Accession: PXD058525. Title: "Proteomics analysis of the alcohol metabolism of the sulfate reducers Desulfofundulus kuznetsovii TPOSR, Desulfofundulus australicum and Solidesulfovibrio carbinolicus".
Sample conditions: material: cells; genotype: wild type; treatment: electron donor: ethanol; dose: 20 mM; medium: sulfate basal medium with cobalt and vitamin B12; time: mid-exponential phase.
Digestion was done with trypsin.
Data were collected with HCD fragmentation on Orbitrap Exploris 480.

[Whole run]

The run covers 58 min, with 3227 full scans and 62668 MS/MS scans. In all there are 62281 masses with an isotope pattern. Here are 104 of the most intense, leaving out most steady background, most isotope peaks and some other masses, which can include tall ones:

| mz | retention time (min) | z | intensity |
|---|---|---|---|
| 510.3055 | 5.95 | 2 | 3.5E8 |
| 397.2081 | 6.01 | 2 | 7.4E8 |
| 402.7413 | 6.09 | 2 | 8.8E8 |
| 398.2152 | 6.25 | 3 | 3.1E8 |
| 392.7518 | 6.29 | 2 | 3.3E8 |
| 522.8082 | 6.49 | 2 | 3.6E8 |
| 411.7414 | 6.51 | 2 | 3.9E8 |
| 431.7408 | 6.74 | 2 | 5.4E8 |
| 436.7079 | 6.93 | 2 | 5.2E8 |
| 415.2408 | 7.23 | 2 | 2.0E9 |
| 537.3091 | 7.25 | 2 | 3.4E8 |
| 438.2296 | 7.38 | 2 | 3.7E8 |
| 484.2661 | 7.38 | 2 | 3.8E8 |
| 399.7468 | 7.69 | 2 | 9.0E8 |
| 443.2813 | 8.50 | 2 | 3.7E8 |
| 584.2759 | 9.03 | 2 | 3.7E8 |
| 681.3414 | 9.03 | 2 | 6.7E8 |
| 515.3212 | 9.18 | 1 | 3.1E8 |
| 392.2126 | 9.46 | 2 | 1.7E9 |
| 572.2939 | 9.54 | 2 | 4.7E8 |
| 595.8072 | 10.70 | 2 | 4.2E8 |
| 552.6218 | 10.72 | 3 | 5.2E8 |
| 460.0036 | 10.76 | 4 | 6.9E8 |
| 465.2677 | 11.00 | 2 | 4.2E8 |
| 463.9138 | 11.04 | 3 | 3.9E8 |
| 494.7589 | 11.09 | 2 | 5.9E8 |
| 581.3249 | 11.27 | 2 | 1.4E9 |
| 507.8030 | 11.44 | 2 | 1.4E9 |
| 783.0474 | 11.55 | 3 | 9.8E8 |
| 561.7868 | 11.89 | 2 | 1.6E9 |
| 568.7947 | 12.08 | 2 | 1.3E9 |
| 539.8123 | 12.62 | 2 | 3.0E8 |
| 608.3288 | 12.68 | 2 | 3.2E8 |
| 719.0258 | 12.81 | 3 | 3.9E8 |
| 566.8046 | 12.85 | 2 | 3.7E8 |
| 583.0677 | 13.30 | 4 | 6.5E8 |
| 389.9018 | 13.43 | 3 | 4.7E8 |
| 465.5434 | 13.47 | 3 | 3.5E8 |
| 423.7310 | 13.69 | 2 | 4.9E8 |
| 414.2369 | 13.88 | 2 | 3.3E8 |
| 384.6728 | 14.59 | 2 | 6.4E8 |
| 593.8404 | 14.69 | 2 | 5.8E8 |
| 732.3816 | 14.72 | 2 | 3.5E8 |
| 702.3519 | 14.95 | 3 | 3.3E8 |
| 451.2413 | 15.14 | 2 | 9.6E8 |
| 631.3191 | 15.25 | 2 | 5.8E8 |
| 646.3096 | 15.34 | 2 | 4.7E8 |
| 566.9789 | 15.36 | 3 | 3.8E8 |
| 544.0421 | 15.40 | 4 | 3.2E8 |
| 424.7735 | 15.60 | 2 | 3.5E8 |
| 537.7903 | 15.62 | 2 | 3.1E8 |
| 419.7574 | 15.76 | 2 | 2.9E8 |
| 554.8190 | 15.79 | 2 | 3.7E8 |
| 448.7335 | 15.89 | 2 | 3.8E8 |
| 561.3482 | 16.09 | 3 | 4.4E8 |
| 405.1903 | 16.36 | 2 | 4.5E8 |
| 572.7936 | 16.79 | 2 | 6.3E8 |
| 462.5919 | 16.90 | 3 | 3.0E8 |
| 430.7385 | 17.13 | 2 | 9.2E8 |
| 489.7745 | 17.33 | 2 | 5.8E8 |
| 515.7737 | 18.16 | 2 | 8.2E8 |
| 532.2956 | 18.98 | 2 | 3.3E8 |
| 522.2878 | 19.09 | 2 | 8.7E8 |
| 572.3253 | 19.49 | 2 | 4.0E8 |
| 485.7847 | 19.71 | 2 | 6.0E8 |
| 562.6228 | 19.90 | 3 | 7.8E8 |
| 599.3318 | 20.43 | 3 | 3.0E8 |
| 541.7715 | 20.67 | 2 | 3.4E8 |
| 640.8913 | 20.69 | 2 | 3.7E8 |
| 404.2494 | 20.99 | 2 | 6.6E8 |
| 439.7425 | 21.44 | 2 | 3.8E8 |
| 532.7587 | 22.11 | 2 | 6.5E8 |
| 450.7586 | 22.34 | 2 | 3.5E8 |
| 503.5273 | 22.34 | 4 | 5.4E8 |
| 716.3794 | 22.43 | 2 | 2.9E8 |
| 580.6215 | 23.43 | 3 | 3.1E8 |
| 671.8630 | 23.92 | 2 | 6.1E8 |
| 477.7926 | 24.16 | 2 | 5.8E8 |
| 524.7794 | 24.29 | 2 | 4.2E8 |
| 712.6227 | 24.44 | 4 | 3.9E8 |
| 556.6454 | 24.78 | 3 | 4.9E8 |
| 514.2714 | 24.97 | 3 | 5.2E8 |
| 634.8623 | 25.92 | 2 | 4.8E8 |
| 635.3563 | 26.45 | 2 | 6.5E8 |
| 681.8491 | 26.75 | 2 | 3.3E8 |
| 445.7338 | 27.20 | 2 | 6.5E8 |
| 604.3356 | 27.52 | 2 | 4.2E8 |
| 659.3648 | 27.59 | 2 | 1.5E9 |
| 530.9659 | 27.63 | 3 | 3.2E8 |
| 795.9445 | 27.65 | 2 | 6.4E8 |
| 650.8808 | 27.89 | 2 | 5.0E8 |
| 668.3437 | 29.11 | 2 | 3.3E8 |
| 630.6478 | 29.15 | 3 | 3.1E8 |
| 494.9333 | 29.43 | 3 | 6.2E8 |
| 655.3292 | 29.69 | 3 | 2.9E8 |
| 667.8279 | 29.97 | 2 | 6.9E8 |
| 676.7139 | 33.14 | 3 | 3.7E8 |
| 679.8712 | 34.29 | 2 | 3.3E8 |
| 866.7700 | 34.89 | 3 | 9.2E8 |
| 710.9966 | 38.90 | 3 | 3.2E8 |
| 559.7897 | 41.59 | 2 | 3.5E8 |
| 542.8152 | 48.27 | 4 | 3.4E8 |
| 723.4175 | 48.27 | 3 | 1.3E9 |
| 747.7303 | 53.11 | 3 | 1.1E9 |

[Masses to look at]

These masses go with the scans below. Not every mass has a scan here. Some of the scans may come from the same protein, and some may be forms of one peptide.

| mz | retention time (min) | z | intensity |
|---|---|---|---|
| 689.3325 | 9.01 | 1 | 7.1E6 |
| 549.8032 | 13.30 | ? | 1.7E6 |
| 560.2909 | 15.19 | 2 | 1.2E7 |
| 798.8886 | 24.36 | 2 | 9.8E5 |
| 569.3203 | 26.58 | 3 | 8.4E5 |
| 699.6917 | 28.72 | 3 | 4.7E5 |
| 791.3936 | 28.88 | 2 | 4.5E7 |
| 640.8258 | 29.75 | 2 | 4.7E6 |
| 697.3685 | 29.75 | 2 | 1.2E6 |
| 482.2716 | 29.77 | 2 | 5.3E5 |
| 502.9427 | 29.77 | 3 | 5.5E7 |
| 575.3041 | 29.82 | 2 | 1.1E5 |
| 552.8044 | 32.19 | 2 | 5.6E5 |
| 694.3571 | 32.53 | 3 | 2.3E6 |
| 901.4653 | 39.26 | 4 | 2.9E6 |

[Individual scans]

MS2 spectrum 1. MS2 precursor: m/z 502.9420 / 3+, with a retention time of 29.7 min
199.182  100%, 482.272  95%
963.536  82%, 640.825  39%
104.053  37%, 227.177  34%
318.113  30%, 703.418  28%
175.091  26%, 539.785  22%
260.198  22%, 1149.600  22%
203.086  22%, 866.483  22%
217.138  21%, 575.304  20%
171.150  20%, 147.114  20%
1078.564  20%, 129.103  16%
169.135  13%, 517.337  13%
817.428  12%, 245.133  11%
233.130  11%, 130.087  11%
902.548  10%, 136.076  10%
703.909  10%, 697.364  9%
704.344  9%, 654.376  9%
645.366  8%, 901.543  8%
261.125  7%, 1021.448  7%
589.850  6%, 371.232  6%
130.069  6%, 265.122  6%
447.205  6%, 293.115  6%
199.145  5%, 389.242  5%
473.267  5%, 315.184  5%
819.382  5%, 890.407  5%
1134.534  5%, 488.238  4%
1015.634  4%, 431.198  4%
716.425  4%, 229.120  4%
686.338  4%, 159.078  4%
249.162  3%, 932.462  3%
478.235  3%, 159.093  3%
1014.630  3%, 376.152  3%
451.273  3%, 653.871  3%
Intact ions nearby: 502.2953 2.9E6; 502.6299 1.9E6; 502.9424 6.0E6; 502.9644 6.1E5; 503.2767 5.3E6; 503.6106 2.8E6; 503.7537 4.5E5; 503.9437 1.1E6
Peak assignments: {"y1+ +K": 147.114, "y2+ +L": 260.198, "y3+ +E": 389.242, "y4+ +K": 517.337, "y5+ +W": 703.418, "y6+ +Y": 866.483, "y7+ +P": 963.536, "y7++": 482.272, "y8+ +D": 1078.564, "y8++": 539.785, "y9+ +A": 1149.600, "y9++": 575.304, "y10++ +M": 640.825, "y11++ +L": 697.364, "b2+ +LL": 227.177, "y1-H2O+": 129.103, "y1-NH3+": 130.087, "y3-H2O+": 371.232, "y7-H2O++": 473.267, "a2+": 199.182, "int(MA-CO)": 175.091, "int(MA)": 203.086, "int(LM-CO)": 217.138, "int(PY-CO)": 233.130, "int(LM)": 245.133, "int(PY)": 261.125, "int(WK)": 315.184, "int(MAD)": 318.113, "int(DPY)": 376.152, "int(LMAD)": 431.198, "int(PYW)": 447.205, "int(PYWKE)": 704.344, "int(PYWKEL)": 817.428, "imm(M)": 104.053, "imm(Y)": 136.076, "imm(W)": 159.093}
Likeliest peptide: LLMADPYWKELK
Certainty: confident, 99%
Protein: Amino acid ABC transporter substrate-binding protein (C3Y92_06655, A0A4P6HIF3, Solidesulfovibrio carbinolicus)

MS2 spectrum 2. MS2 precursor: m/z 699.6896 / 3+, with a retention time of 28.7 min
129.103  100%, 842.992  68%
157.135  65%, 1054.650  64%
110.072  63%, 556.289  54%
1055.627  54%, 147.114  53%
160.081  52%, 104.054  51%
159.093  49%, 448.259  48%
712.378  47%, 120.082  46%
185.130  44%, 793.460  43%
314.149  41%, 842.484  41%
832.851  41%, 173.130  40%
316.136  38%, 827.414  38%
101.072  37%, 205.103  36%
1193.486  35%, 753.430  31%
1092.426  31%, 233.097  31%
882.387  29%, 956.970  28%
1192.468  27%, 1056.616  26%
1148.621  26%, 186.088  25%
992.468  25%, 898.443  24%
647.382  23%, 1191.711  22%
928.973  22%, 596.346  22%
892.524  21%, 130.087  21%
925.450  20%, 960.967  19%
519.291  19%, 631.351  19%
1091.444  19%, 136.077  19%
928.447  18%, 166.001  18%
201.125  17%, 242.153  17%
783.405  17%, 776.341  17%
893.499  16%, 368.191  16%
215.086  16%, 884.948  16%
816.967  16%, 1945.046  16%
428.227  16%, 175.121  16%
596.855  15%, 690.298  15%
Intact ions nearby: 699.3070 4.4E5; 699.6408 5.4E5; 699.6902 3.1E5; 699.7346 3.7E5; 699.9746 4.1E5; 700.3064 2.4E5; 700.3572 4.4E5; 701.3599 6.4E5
Peak assignments: {"y1+ +K": 147.114, "y4+ +PGF": 448.259, "y5+ +A": 519.291, "y6+ +K": 647.382, "y11+": 1148.621, "y12++ +I": 631.351, "y17++": 884.948, "y18++ +S": 928.447, "y19++ +G": 956.970, "y20++ +A": 992.468, "b2+ +IA": 185.130, "b3+ +G": 242.153, "y1-H2O+": 129.103, "y1-NH3+": 130.087, "b5-H2O+": 368.191, "a2+": 157.135, "imm(M)": 104.054, "imm(F)": 120.082}
Likeliest peptide: IAGSGM[Oxidation]DSTIAAEVMKAPGFK
Certainty: likely, 75%
Runners-up: IAGSGMDSTIAAEVM[Oxidation]KAPGFK, unlikely, 25%
The site of the modification is ambiguous.
Protein: Amino acid ABC transporter substrate-binding protein (C3Y92_06655, A0A4P6HIF3, Solidesulfovibrio carbinolicus)

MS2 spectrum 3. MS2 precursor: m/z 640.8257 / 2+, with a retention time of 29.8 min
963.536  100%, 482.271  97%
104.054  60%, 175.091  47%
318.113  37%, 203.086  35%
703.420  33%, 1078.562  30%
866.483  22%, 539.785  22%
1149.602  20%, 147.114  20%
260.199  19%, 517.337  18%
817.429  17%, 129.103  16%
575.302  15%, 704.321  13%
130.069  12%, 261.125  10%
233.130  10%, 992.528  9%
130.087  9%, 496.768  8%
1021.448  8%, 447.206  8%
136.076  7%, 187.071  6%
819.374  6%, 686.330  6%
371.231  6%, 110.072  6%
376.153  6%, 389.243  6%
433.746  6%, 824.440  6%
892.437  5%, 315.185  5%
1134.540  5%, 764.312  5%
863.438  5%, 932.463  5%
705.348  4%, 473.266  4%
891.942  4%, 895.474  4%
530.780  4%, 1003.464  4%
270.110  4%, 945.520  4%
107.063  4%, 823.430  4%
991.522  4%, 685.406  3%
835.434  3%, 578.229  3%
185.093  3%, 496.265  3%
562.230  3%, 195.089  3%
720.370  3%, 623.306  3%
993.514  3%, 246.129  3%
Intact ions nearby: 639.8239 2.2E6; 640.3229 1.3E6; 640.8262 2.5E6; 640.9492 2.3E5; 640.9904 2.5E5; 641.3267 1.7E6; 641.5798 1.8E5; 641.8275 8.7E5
Compared with scan 1, the neutral mass is about 226.17 Da lighter. Recurring here: that scan's y5+, y6+, y7+, y7++, y8+, y8++, y9+ and y9++.
Peak assignments: {"y1+ +K": 147.114, "y2+ +L": 260.199, "y3+ +E": 389.243, "y4+ +K": 517.337, "y5+ +W": 703.420, "y6+ +Y": 866.483, "y6++": 433.746, "y7+ +P": 963.536, "y7++": 482.271, "y8+ +D": 1078.562, "y8++": 539.785, "y9+ +A": 1149.602, "y9++": 575.302, "b2+ +MA": 203.086, "b3+ +D": 318.113, "b5+ +PY": 578.229, "b6+ +W": 764.312, "b8+ +KE": 1021.448, "b9+ +L": 1134.540, "y1-H2O+": 129.103, "y1-NH3+": 130.087, "y3-H2O+": 371.231, "y5-H2O+": 685.406, "y7-H2O+": 945.520, "y7-H2O++": 473.266, "y8-H2O++": 530.780, "a2+": 175.091, "int(AD)": 187.071, "int(PY-CO)": 233.130, "int(PY)": 261.125, "int(WK)": 315.185, "int(DPY)": 376.153, "int(PYW)": 447.206, "int(DPYW)": 562.230, "int(PYWKEL)": 817.429, "imm(M)": 104.054, "imm(Y)": 136.076}
Likeliest peptide: MADPYWKELK
Certainty: confident, 99%
Protein: Amino acid ABC transporter substrate-binding protein (C3Y92_06655, A0A4P6HIF3, Solidesulfovibrio carbinolicus)

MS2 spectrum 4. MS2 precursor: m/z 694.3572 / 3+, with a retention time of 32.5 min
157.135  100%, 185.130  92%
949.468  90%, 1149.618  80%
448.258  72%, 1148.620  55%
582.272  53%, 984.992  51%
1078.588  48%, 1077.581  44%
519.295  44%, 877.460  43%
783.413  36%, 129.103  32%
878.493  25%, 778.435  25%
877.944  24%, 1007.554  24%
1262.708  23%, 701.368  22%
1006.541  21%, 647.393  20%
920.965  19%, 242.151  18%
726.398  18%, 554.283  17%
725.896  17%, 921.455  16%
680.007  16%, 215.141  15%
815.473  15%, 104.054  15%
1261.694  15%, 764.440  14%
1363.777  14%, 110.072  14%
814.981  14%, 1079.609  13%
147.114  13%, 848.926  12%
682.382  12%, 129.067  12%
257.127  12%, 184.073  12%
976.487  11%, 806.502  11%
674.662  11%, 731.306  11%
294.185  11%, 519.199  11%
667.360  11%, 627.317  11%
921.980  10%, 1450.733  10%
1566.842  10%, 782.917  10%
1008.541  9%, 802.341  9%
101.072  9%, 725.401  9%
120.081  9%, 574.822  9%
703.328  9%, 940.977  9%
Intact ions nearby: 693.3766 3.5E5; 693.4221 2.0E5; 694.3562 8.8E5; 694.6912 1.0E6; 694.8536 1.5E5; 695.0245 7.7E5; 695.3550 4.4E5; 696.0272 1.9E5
Peak assignments: {"y1+ +K": 147.114, "y2+ +F": 294.185, "y4+ +PG": 448.258, "y5+ +A": 519.295, "y6+ +K": 647.393, "y7+ +M": 778.435, "y9+ +EV": 1006.541, "y10+ +A": 1077.581, "y11+ +A": 1148.620, "y11++": 574.822, "y12+ +I": 1261.694, "y14++ +ST": 725.401, "y15++ +D": 782.917, "b2+ +IA": 185.130, "b3+ +G": 242.151, "y1-H2O+": 129.103, "b9-H2O+": 802.341, "a2+": 157.135, "imm(M)": 104.054, "imm(F)": 120.081, "y10+ isotope": 1078.588}
Likeliest peptide: IAGSGMDSTIAAEVMKAPGFK
Certainty: confident, 99%
Protein: Amino acid ABC transporter substrate-binding protein (C3Y92_06655, A0A4P6HIF3, Solidesulfovibrio carbinolicus)

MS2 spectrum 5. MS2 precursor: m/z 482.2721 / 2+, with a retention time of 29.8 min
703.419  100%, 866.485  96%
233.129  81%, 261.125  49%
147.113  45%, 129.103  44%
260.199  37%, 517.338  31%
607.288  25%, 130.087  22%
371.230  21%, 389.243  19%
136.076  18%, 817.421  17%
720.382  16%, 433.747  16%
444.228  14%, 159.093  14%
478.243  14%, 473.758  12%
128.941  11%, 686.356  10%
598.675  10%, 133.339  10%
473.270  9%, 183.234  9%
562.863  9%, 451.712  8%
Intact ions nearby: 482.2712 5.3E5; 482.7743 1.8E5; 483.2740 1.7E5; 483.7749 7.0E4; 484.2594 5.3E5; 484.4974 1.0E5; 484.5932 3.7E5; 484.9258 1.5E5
Relative to scan 3, this peptide measures about 317.11 Da lighter. Recurring here: that scan's y1+, y2+, y3+, y4+, y5+, y6+ and y6++. Shifted by that mass: that scan's b5+ to 261.125 (b2+ here), b9+ to 817.421 (b6+ here).
Peak assignments: {"y1+ +K": 147.113, "y2+ +L": 260.199, "y3+ +E": 389.243, "y4+ +K": 517.338, "y5+ +W": 703.419, "y6+ +Y": 866.485, "y6++": 433.747, "b2+ +PY": 261.125, "b6+": 817.421, "y1-H2O+": 129.103, "y1-NH3+": 130.087, "y3-H2O+": 371.230, "a2+": 233.129, "precursor-H2O++": 473.270, "precursor-NH3++": 473.758, "int(WKE)": 444.228, "int(YWKE)": 607.288, "imm(Y)": 136.076, "imm(W)": 159.093}
Likeliest peptide: PYWKELK
Certainty: confident, 99%
Protein: Amino acid ABC transporter substrate-binding protein (C3Y92_06655, A0A4P6HIF3, Solidesulfovibrio carbinolicus)

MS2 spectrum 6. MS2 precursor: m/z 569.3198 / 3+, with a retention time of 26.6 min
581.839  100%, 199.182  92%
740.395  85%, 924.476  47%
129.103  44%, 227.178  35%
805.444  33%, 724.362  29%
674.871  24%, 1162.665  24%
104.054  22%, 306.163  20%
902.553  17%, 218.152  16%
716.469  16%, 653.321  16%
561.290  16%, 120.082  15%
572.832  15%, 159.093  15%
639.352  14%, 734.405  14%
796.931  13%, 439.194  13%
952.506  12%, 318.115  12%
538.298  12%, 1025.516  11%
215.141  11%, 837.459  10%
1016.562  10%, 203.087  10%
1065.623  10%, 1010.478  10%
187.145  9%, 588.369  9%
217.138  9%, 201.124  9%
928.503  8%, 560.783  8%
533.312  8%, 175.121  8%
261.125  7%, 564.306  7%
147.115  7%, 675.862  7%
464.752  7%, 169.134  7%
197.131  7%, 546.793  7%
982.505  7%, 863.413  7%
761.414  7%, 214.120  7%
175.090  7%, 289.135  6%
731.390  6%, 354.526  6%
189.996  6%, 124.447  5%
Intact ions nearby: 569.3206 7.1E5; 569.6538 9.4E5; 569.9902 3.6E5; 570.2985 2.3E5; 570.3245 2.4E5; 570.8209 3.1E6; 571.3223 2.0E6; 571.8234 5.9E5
Compared with scan 1, this peptide measures about 199.13 Da heavier. Shared peaks include scan 1's b2+ and y1+. Shifted by that mass: that scan's y3+ to 588.369 (y5+ here), y4+ to 716.469 (y6+ here), y5+ to 902.553 (y7+ here), y6+ to 1065.623 (y8+ here), y7+ to 1162.665 (y9+ here).
Peak assignments: {"y1+ +K": 147.115, "y2+ +A": 218.152, "y5+ +ELK": 588.369, "y6+ +K": 716.469, "y7+ +W": 902.553, "y8+ +Y": 1065.623, "y8++": 533.312, "y9+ +P": 1162.665, "y9++": 581.839, "y10++ +D": 639.352, "y11++ +A": 674.871, "y12++ +M": 740.395, "y13++ +L": 796.931, "b2+ +LL": 227.178, "y1-H2O+": 129.103, "y2-NH3+": 201.124, "y9-H2O++": 572.832, "y12-H2O++": 731.390, "a2+": 199.182, "int(MA-CO)": 175.090, "int(MA)": 203.087, "int(PY)": 261.125, "int(MAD)": 318.115, "imm(M)": 104.054, "imm(W)": 159.093}
Likeliest peptide: LLMADPYWKELKAK
Certainty: confident, 99%
Protein: Amino acid ABC transporter substrate-binding protein (C3Y92_06655, A0A4P6HIF3, Solidesulfovibrio carbinolicus)

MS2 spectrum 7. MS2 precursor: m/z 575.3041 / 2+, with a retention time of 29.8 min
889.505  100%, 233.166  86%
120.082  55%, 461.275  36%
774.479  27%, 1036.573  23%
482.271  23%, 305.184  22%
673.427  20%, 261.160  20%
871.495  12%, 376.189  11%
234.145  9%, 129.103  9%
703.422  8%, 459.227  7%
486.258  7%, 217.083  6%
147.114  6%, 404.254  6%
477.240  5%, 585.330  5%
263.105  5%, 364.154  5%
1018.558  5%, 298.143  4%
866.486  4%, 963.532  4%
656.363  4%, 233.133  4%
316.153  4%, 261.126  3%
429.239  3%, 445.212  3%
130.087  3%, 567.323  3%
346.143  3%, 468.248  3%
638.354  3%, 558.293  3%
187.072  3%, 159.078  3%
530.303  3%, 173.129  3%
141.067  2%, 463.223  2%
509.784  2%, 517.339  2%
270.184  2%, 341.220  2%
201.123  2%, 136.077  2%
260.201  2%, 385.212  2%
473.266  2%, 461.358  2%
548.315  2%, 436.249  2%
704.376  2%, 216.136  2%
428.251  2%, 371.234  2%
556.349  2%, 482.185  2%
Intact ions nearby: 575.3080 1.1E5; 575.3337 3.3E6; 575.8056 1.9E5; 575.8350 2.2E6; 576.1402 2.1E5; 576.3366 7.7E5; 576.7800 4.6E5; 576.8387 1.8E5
Against scan 3, this peptide measures about 131.04 Da lighter. The peaks in common include scan 3's y1+, y2+, y4+, y5+, y6+, y7+ and y7++. Shifted by that mass: scan 3's b3+ to 187.072 (b2+ here).
Peak assignments: {"y1+ +K": 147.114, "y2+ +L": 260.201, "y4+ +KE": 517.339, "y5+ +W": 703.422, "y6+ +Y": 866.486, "y7+ +P": 963.532, "y7++": 482.271, "b2+ +AD": 187.072, "y1-H2O+": 129.103, "y1-NH3+": 130.087, "y3-H2O+": 371.234, "y7-H2O++": 473.266, "a2+": 159.078, "imm(Y)": 136.077}
Likeliest peptide: ADPYWKELK
Certainty: probable, 90%
Protein: Amino acid ABC transporter substrate-binding protein (C3Y92_06655, A0A4P6HIF3, Solidesulfovibrio carbinolicus)

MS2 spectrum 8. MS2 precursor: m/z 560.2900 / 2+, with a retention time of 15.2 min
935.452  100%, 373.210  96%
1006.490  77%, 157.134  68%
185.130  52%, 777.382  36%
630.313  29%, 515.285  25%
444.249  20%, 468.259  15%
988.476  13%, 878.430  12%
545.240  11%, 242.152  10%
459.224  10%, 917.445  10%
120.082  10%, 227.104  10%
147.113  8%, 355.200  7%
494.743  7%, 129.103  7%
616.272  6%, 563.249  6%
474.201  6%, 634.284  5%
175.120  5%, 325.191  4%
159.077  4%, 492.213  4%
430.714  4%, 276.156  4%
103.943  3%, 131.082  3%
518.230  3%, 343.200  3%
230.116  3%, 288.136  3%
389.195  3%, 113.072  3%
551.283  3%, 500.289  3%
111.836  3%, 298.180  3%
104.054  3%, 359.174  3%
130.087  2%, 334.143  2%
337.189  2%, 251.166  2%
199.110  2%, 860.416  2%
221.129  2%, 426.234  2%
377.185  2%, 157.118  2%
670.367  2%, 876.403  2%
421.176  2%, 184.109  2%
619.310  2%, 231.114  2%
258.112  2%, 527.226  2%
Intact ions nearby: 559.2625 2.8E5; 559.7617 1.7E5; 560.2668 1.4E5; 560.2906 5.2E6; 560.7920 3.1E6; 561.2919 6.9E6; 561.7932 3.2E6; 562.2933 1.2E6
Peak assignments: {"y1+ +K": 147.113, "y2+ +E": 276.156, "y3+ +P": 373.210, "y4+ +A": 444.249, "y5+ +A": 515.285, "y6+ +D": 630.313, "y7+ +F": 777.382, "y7++": 389.195, "y8+ +T": 878.430, "y9+ +G": 935.452, "y10+ +A": 1006.490, "b2+ +IA": 185.130, "b3+ +G": 242.152, "b4+ +T": 343.200, "y1-H2O+": 129.103, "y1-NH3+": 130.087, "y3-H2O+": 355.200, "y4-H2O+": 426.234, "y8-H2O+": 860.416, "y8-H2O++": 430.714, "y9-H2O+": 917.445, "y9-H2O++": 459.224, "y10-H2O+": 988.476, "y10-H2O++": 494.743, "b4-H2O+": 325.191, "a2+": 157.134, "precursor-H2O++": 551.283, "int(GT-CO)": 131.082, "int(GT)": 159.077, "int(PE-CO)": 199.110, "int(PE)": 227.104, "int(AGT)": 230.116, "int(DAA)": 258.112, "int(FDA)": 334.143, "int(AGTF)": 377.185, "int(GTFD)": 421.176, "imm(F)": 120.082}
Likeliest peptide: IAGTFDAAPEK
Certainty: confident, 99%
Protein: Amino acid ABC transporter substrate-binding protein (C3Y92_06655, A0A4P6HIF3, Solidesulfovibrio carbinolicus)

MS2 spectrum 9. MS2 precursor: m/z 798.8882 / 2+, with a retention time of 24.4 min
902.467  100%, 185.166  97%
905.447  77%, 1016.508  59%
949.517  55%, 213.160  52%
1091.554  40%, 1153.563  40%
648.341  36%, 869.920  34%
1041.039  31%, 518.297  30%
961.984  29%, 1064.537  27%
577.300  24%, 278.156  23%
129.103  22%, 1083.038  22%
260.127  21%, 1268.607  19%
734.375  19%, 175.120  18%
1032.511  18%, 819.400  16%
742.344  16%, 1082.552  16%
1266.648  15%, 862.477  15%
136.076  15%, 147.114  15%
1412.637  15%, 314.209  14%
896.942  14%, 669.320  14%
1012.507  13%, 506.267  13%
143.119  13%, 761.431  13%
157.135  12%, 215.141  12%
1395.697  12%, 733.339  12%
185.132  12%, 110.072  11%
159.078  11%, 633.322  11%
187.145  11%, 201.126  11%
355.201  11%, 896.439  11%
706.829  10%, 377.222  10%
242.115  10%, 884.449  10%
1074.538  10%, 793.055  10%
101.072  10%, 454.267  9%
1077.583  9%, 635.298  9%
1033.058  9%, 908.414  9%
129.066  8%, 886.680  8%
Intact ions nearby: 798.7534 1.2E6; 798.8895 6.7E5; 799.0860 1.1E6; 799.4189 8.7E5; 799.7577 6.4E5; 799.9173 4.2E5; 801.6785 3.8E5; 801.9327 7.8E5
Peak assignments: {"y1+ +K": 147.114, "y2+ +M": 278.156, "y3+ +V": 377.222, "y4+ +E": 506.267, "y5+ +A": 577.300, "y6+ +A": 648.341, "y7+ +I": 761.431, "y8+ +T": 862.477, "y9+ +S": 949.517, "y10+ +D": 1064.537, "y12+ +GM[Oxidation]": 1268.607, "y14+ +GS": 1412.637, "y14++": 706.829, "y15++ +A": 742.344, "b2+ +IA": 185.132, "y1-H2O+": 129.103, "y13-H2O++": 669.320, "y15-H2O++": 733.339, "a2+": 157.135}
Likeliest peptide: IAGSGM[Oxidation]DSTIAAEVMK
Certainty: confident, 99%
Protein: Amino acid ABC transporter substrate-binding protein (C3Y92_06655, A0A4P6HIF3, Solidesulfovibrio carbinolicus)
Likely also present: VLTGTIATNQELHNPATDTLER/3 at m/z 798.75, with y1+ 175.120, b2+ 213.160, b3+ 314.209, y4+ 518.297, y5+ 633.322, y6+ 734.375, y8+ 902.467, y9+ 1016.508, y10+ 1153.563, y11+ 1266.648, y12+ 1395.697

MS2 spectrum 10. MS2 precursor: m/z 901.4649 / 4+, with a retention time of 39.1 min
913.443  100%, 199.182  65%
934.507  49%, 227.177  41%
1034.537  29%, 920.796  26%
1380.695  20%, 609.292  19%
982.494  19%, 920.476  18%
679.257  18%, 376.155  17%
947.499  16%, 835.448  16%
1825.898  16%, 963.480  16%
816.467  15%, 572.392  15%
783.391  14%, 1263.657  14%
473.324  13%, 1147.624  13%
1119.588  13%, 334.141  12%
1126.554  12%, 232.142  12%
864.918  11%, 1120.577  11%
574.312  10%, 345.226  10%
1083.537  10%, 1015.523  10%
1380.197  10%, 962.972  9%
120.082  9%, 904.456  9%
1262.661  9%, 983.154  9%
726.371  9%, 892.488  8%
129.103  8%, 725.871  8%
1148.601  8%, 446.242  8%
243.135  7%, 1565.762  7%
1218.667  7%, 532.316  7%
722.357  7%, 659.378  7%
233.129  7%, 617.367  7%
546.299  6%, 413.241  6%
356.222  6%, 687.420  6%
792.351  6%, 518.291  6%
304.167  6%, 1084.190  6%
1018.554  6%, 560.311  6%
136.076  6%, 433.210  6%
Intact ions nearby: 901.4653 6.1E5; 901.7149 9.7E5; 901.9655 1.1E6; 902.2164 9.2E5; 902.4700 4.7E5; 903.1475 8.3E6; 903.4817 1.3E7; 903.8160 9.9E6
Peak assignments: {"y2+ +GR": 232.142, "y3+ +I": 345.226, "y4+ +K": 473.324, "y5+ +V": 572.392, "y6+ +D": 687.420, "y7+ +E": 816.467, "y8+ +M": 947.499, "y9+ +S": 1034.537, "y10+ +L": 1147.624, "y10++": 574.312, "y11+ +D": 1262.661, "y13++ +ST": 725.871, "y14+ +D": 1565.762, "y14++": 783.391, "y15++ +Y": 864.918, "y16+ +P": 1825.898, "y16++": 913.443, "y16+++": 609.292, "y17++ +V": 962.972, "y24++": 1380.197, "y24+++": 920.476, "b2+ +LL": 227.177, "b3+ +E": 356.222, "b4+ +G": 413.241, "b5+ +F": 560.311, "b6+ +V": 659.378, "b20++": 1120.577, "a2+": 199.182, "a5+": 532.316, "int(LE)": 243.135, "int(GFV)": 304.167, "int(EGF)": 334.141, "int(PYD)": 376.155, "int(EGFV)": 433.210, "int(PGYK)": 446.242, "int(PGYKFE)": 722.357, "imm(F)": 120.082, "imm(Y)": 136.076, "y13++ isotope": 726.371, "y17++ isotope": 963.480, "y24++ isotope": 1380.695}
Likeliest peptide: LLEGFVGQPGYKFELVPYDSTDLSMEDVKIGR
Certainty: confident, 99%
Protein: Amino acid ABC transporter substrate-binding protein (C3Y92_06655, A0A4P6HIF3, Solidesulfovibrio carbinolicus)

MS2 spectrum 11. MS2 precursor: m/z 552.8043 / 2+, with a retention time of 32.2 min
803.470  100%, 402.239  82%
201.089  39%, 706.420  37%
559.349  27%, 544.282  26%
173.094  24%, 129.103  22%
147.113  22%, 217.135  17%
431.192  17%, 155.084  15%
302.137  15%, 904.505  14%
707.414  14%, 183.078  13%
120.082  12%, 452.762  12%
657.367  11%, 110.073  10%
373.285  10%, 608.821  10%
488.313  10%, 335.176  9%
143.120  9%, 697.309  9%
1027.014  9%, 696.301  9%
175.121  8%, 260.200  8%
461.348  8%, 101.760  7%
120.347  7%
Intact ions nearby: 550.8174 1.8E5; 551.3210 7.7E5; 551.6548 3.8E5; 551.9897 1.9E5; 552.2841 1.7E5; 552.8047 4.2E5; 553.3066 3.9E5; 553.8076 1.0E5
Peak assignments: {"y1+ +K": 147.113, "y2+ +L": 260.200, "y3+ +I": 373.285, "y4+ +D": 488.313, "y5+ +A": 559.349, "y6+ +F": 706.420, "y7+ +P": 803.470, "y7++": 402.239, "y8++ +T": 452.762, "b2+ +EA": 201.089, "b3+ +T": 302.137, "y1-H2O+": 129.103, "b2-H2O+": 183.078, "a2+": 173.094, "precursor-NH3++": 544.282, "int(PFAD)": 431.192, "int(PFADIL)": 657.367, "imm(F)": 120.082}
Likeliest peptide: EATPFADILK
Certainty: confident, 99%
Protein: Amino acid ABC transporter substrate-binding protein (C3Y92_06655, A0A4P6HIF3, Solidesulfovibrio carbinolicus)

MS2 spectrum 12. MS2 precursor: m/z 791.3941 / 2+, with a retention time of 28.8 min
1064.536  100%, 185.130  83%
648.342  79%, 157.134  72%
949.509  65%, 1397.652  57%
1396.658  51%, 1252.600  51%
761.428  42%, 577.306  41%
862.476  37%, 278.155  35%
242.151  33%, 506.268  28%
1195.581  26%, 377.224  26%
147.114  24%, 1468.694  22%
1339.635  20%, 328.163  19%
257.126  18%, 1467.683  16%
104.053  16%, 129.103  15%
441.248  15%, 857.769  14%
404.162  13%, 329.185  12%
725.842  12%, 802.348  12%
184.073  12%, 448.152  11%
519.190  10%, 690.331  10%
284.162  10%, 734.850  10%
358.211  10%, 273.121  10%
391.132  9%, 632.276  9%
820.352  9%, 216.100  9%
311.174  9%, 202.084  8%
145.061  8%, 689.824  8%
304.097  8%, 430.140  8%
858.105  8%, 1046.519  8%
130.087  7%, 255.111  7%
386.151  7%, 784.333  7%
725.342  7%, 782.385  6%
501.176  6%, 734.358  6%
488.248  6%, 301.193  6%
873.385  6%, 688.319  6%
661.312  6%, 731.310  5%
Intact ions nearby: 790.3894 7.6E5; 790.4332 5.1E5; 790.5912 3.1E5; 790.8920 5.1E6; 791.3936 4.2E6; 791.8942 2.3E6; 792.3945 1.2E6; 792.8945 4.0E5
Peak assignments: {"y1+ +K": 147.114, "y2+ +M": 278.155, "y3+ +V": 377.224, "y4+ +E": 506.268, "y5+ +A": 577.306, "y6+ +A": 648.342, "y7+ +I": 761.428, "y8+ +T": 862.476, "y9+ +S": 949.509, "y10+ +D": 1064.536, "y11+ +M": 1195.581, "y12+ +G": 1252.600, "y13+ +S": 1339.635, "y14+ +G": 1396.658, "y15+ +A": 1467.683, "b2+ +IA": 185.130, "b3+ +G": 242.151, "b4+ +S": 329.185, "b7+ +GMD": 632.276, "b9+ +ST": 820.352, "y1-H2O+": 129.103, "y1-NH3+": 130.087, "y10-H2O+": 1046.519, "y13-H2O++": 661.312, "y14-H2O++": 689.824, "y15-H2O++": 725.342, "y15-NH3++": 725.842, "b4-H2O+": 311.174, "b9-H2O+": 802.348, "a2+": 157.134, "precursor-NH3++": 782.385, "int(GS)": 145.061, "int(GSG-H2O)": 184.073, "int(GSG)": 202.084, "int(AGS)": 216.100, "int(AGSG)": 273.121, "int(GMD)": 304.097, "int(SGMD)": 391.132, "imm(M)": 104.053, "y14-H2O++ isotope": 690.331, "y14+ isotope": 1397.652, "y15+ isotope": 1468.694}
Likeliest peptide: IAGSGMDSTIAAEVMK as its M+1 isotope
Certainty: confident, 99%
Protein: Amino acid ABC transporter substrate-binding protein (C3Y92_06655, A0A4P6HIF3, Solidesulfovibrio carbinolicus)

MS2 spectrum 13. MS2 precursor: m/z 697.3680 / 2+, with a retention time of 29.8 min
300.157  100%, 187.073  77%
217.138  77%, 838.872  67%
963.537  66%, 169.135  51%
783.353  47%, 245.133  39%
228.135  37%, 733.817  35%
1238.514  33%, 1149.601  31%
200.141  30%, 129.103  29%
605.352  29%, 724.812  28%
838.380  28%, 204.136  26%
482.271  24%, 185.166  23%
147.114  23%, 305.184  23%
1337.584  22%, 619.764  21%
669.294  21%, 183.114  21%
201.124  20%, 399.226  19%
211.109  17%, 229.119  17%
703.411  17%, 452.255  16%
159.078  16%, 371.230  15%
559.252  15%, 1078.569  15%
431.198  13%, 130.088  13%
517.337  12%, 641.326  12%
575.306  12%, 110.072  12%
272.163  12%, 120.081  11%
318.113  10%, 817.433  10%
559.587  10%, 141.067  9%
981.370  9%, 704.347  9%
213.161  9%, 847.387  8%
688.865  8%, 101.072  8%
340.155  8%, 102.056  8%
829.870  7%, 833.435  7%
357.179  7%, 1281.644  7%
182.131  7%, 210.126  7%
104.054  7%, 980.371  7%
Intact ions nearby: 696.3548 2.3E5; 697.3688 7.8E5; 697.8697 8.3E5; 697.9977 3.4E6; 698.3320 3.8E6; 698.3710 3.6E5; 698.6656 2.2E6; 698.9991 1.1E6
Against scan 1, the neutral mass is about 113.08 Da lighter. The two peak together, so the shorter may have broken off the longer in the ion source. The peaks in common include that scan's y1+, y4+, y5+, y7+, y7++, y8+, y9+ and y9++.
Peak assignments: {"y1+ +K": 147.114, "y4+ +KEL": 517.337, "y5+ +W": 703.411, "y7+ +PY": 963.537, "y7++": 482.271, "y8+ +D": 1078.569, "y9+ +A": 1149.601, "y9++": 575.306, "b2+ +LM": 245.133, "b4+ +AD": 431.198, "y1-H2O+": 129.103, "y1-NH3+": 130.088, "y3-H2O+": 371.230, "b9-NH3++": 559.252, "a2+": 217.138, "int(MAD)": 318.113, "int(PYWKE)": 704.347, "int(PYWKEL)": 817.433, "imm(E)": 102.056, "imm(M)": 104.054}
Likeliest peptide: LMADPYWKELK
Certainty: confident, 99%
Protein: Amino acid ABC transporter substrate-binding protein (C3Y92_06655, A0A4P6HIF3, Solidesulfovibrio carbinolicus)

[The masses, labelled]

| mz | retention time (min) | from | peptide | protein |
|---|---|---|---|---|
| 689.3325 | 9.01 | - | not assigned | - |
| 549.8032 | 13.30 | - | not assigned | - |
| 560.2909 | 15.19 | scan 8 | IAGTFDAAPEK | Amino acid ABC transporter substrate-binding protein (A0A4P6HIF3) |
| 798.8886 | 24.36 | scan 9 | IAGSGM[Oxidation]DSTIAAEVMK | Amino acid ABC transporter substrate-binding protein (A0A4P6HIF3) |
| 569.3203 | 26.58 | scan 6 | LLMADPYWKELKAK | Amino acid ABC transporter substrate-binding protein (A0A4P6HIF3) |
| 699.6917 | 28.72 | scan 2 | IAGSGM[Oxidation]DSTIAAEVMKAPGFK (site uncertain) | Amino acid ABC transporter substrate-binding protein (A0A4P6HIF3) |
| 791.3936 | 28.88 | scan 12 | IAGSGMDSTIAAEVMK as its M+1 isotope | Amino acid ABC transporter substrate-binding protein (A0A4P6HIF3) |
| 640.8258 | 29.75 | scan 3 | MADPYWKELK | Amino acid ABC transporter substrate-binding protein (A0A4P6HIF3) |
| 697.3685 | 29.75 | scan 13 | LMADPYWKELK | Amino acid ABC transporter substrate-binding protein (A0A4P6HIF3) |
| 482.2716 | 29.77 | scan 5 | PYWKELK | Amino acid ABC transporter substrate-binding protein (A0A4P6HIF3) |
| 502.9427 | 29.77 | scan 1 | LLMADPYWKELK | Amino acid ABC transporter substrate-binding protein (A0A4P6HIF3) |
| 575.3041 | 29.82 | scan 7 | ADPYWKELK | Amino acid ABC transporter substrate-binding protein (A0A4P6HIF3) |
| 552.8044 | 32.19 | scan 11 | EATPFADILK | Amino acid ABC transporter substrate-binding protein (A0A4P6HIF3) |
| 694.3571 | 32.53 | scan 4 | IAGSGMDSTIAAEVMKAPGFK | Amino acid ABC transporter substrate-binding protein (A0A4P6HIF3) |
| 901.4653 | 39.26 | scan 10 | LLEGFVGQPGYKFELVPYDSTDLSMEDVKIGR | Amino acid ABC transporter substrate-binding protein (A0A4P6HIF3) |

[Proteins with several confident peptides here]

- Scans 1, 2, 3, 4, 5, 6, 7, 8, 9, 10, 11, 12 and 13: 11 peptides of Amino acid ABC transporter substrate-binding protein (C3Y92_06655, A0A4P6HIF3, Solidesulfovibrio carbinolicus). These scans cover residues 124-133, 149-212 and 234-247 of its 250 residues.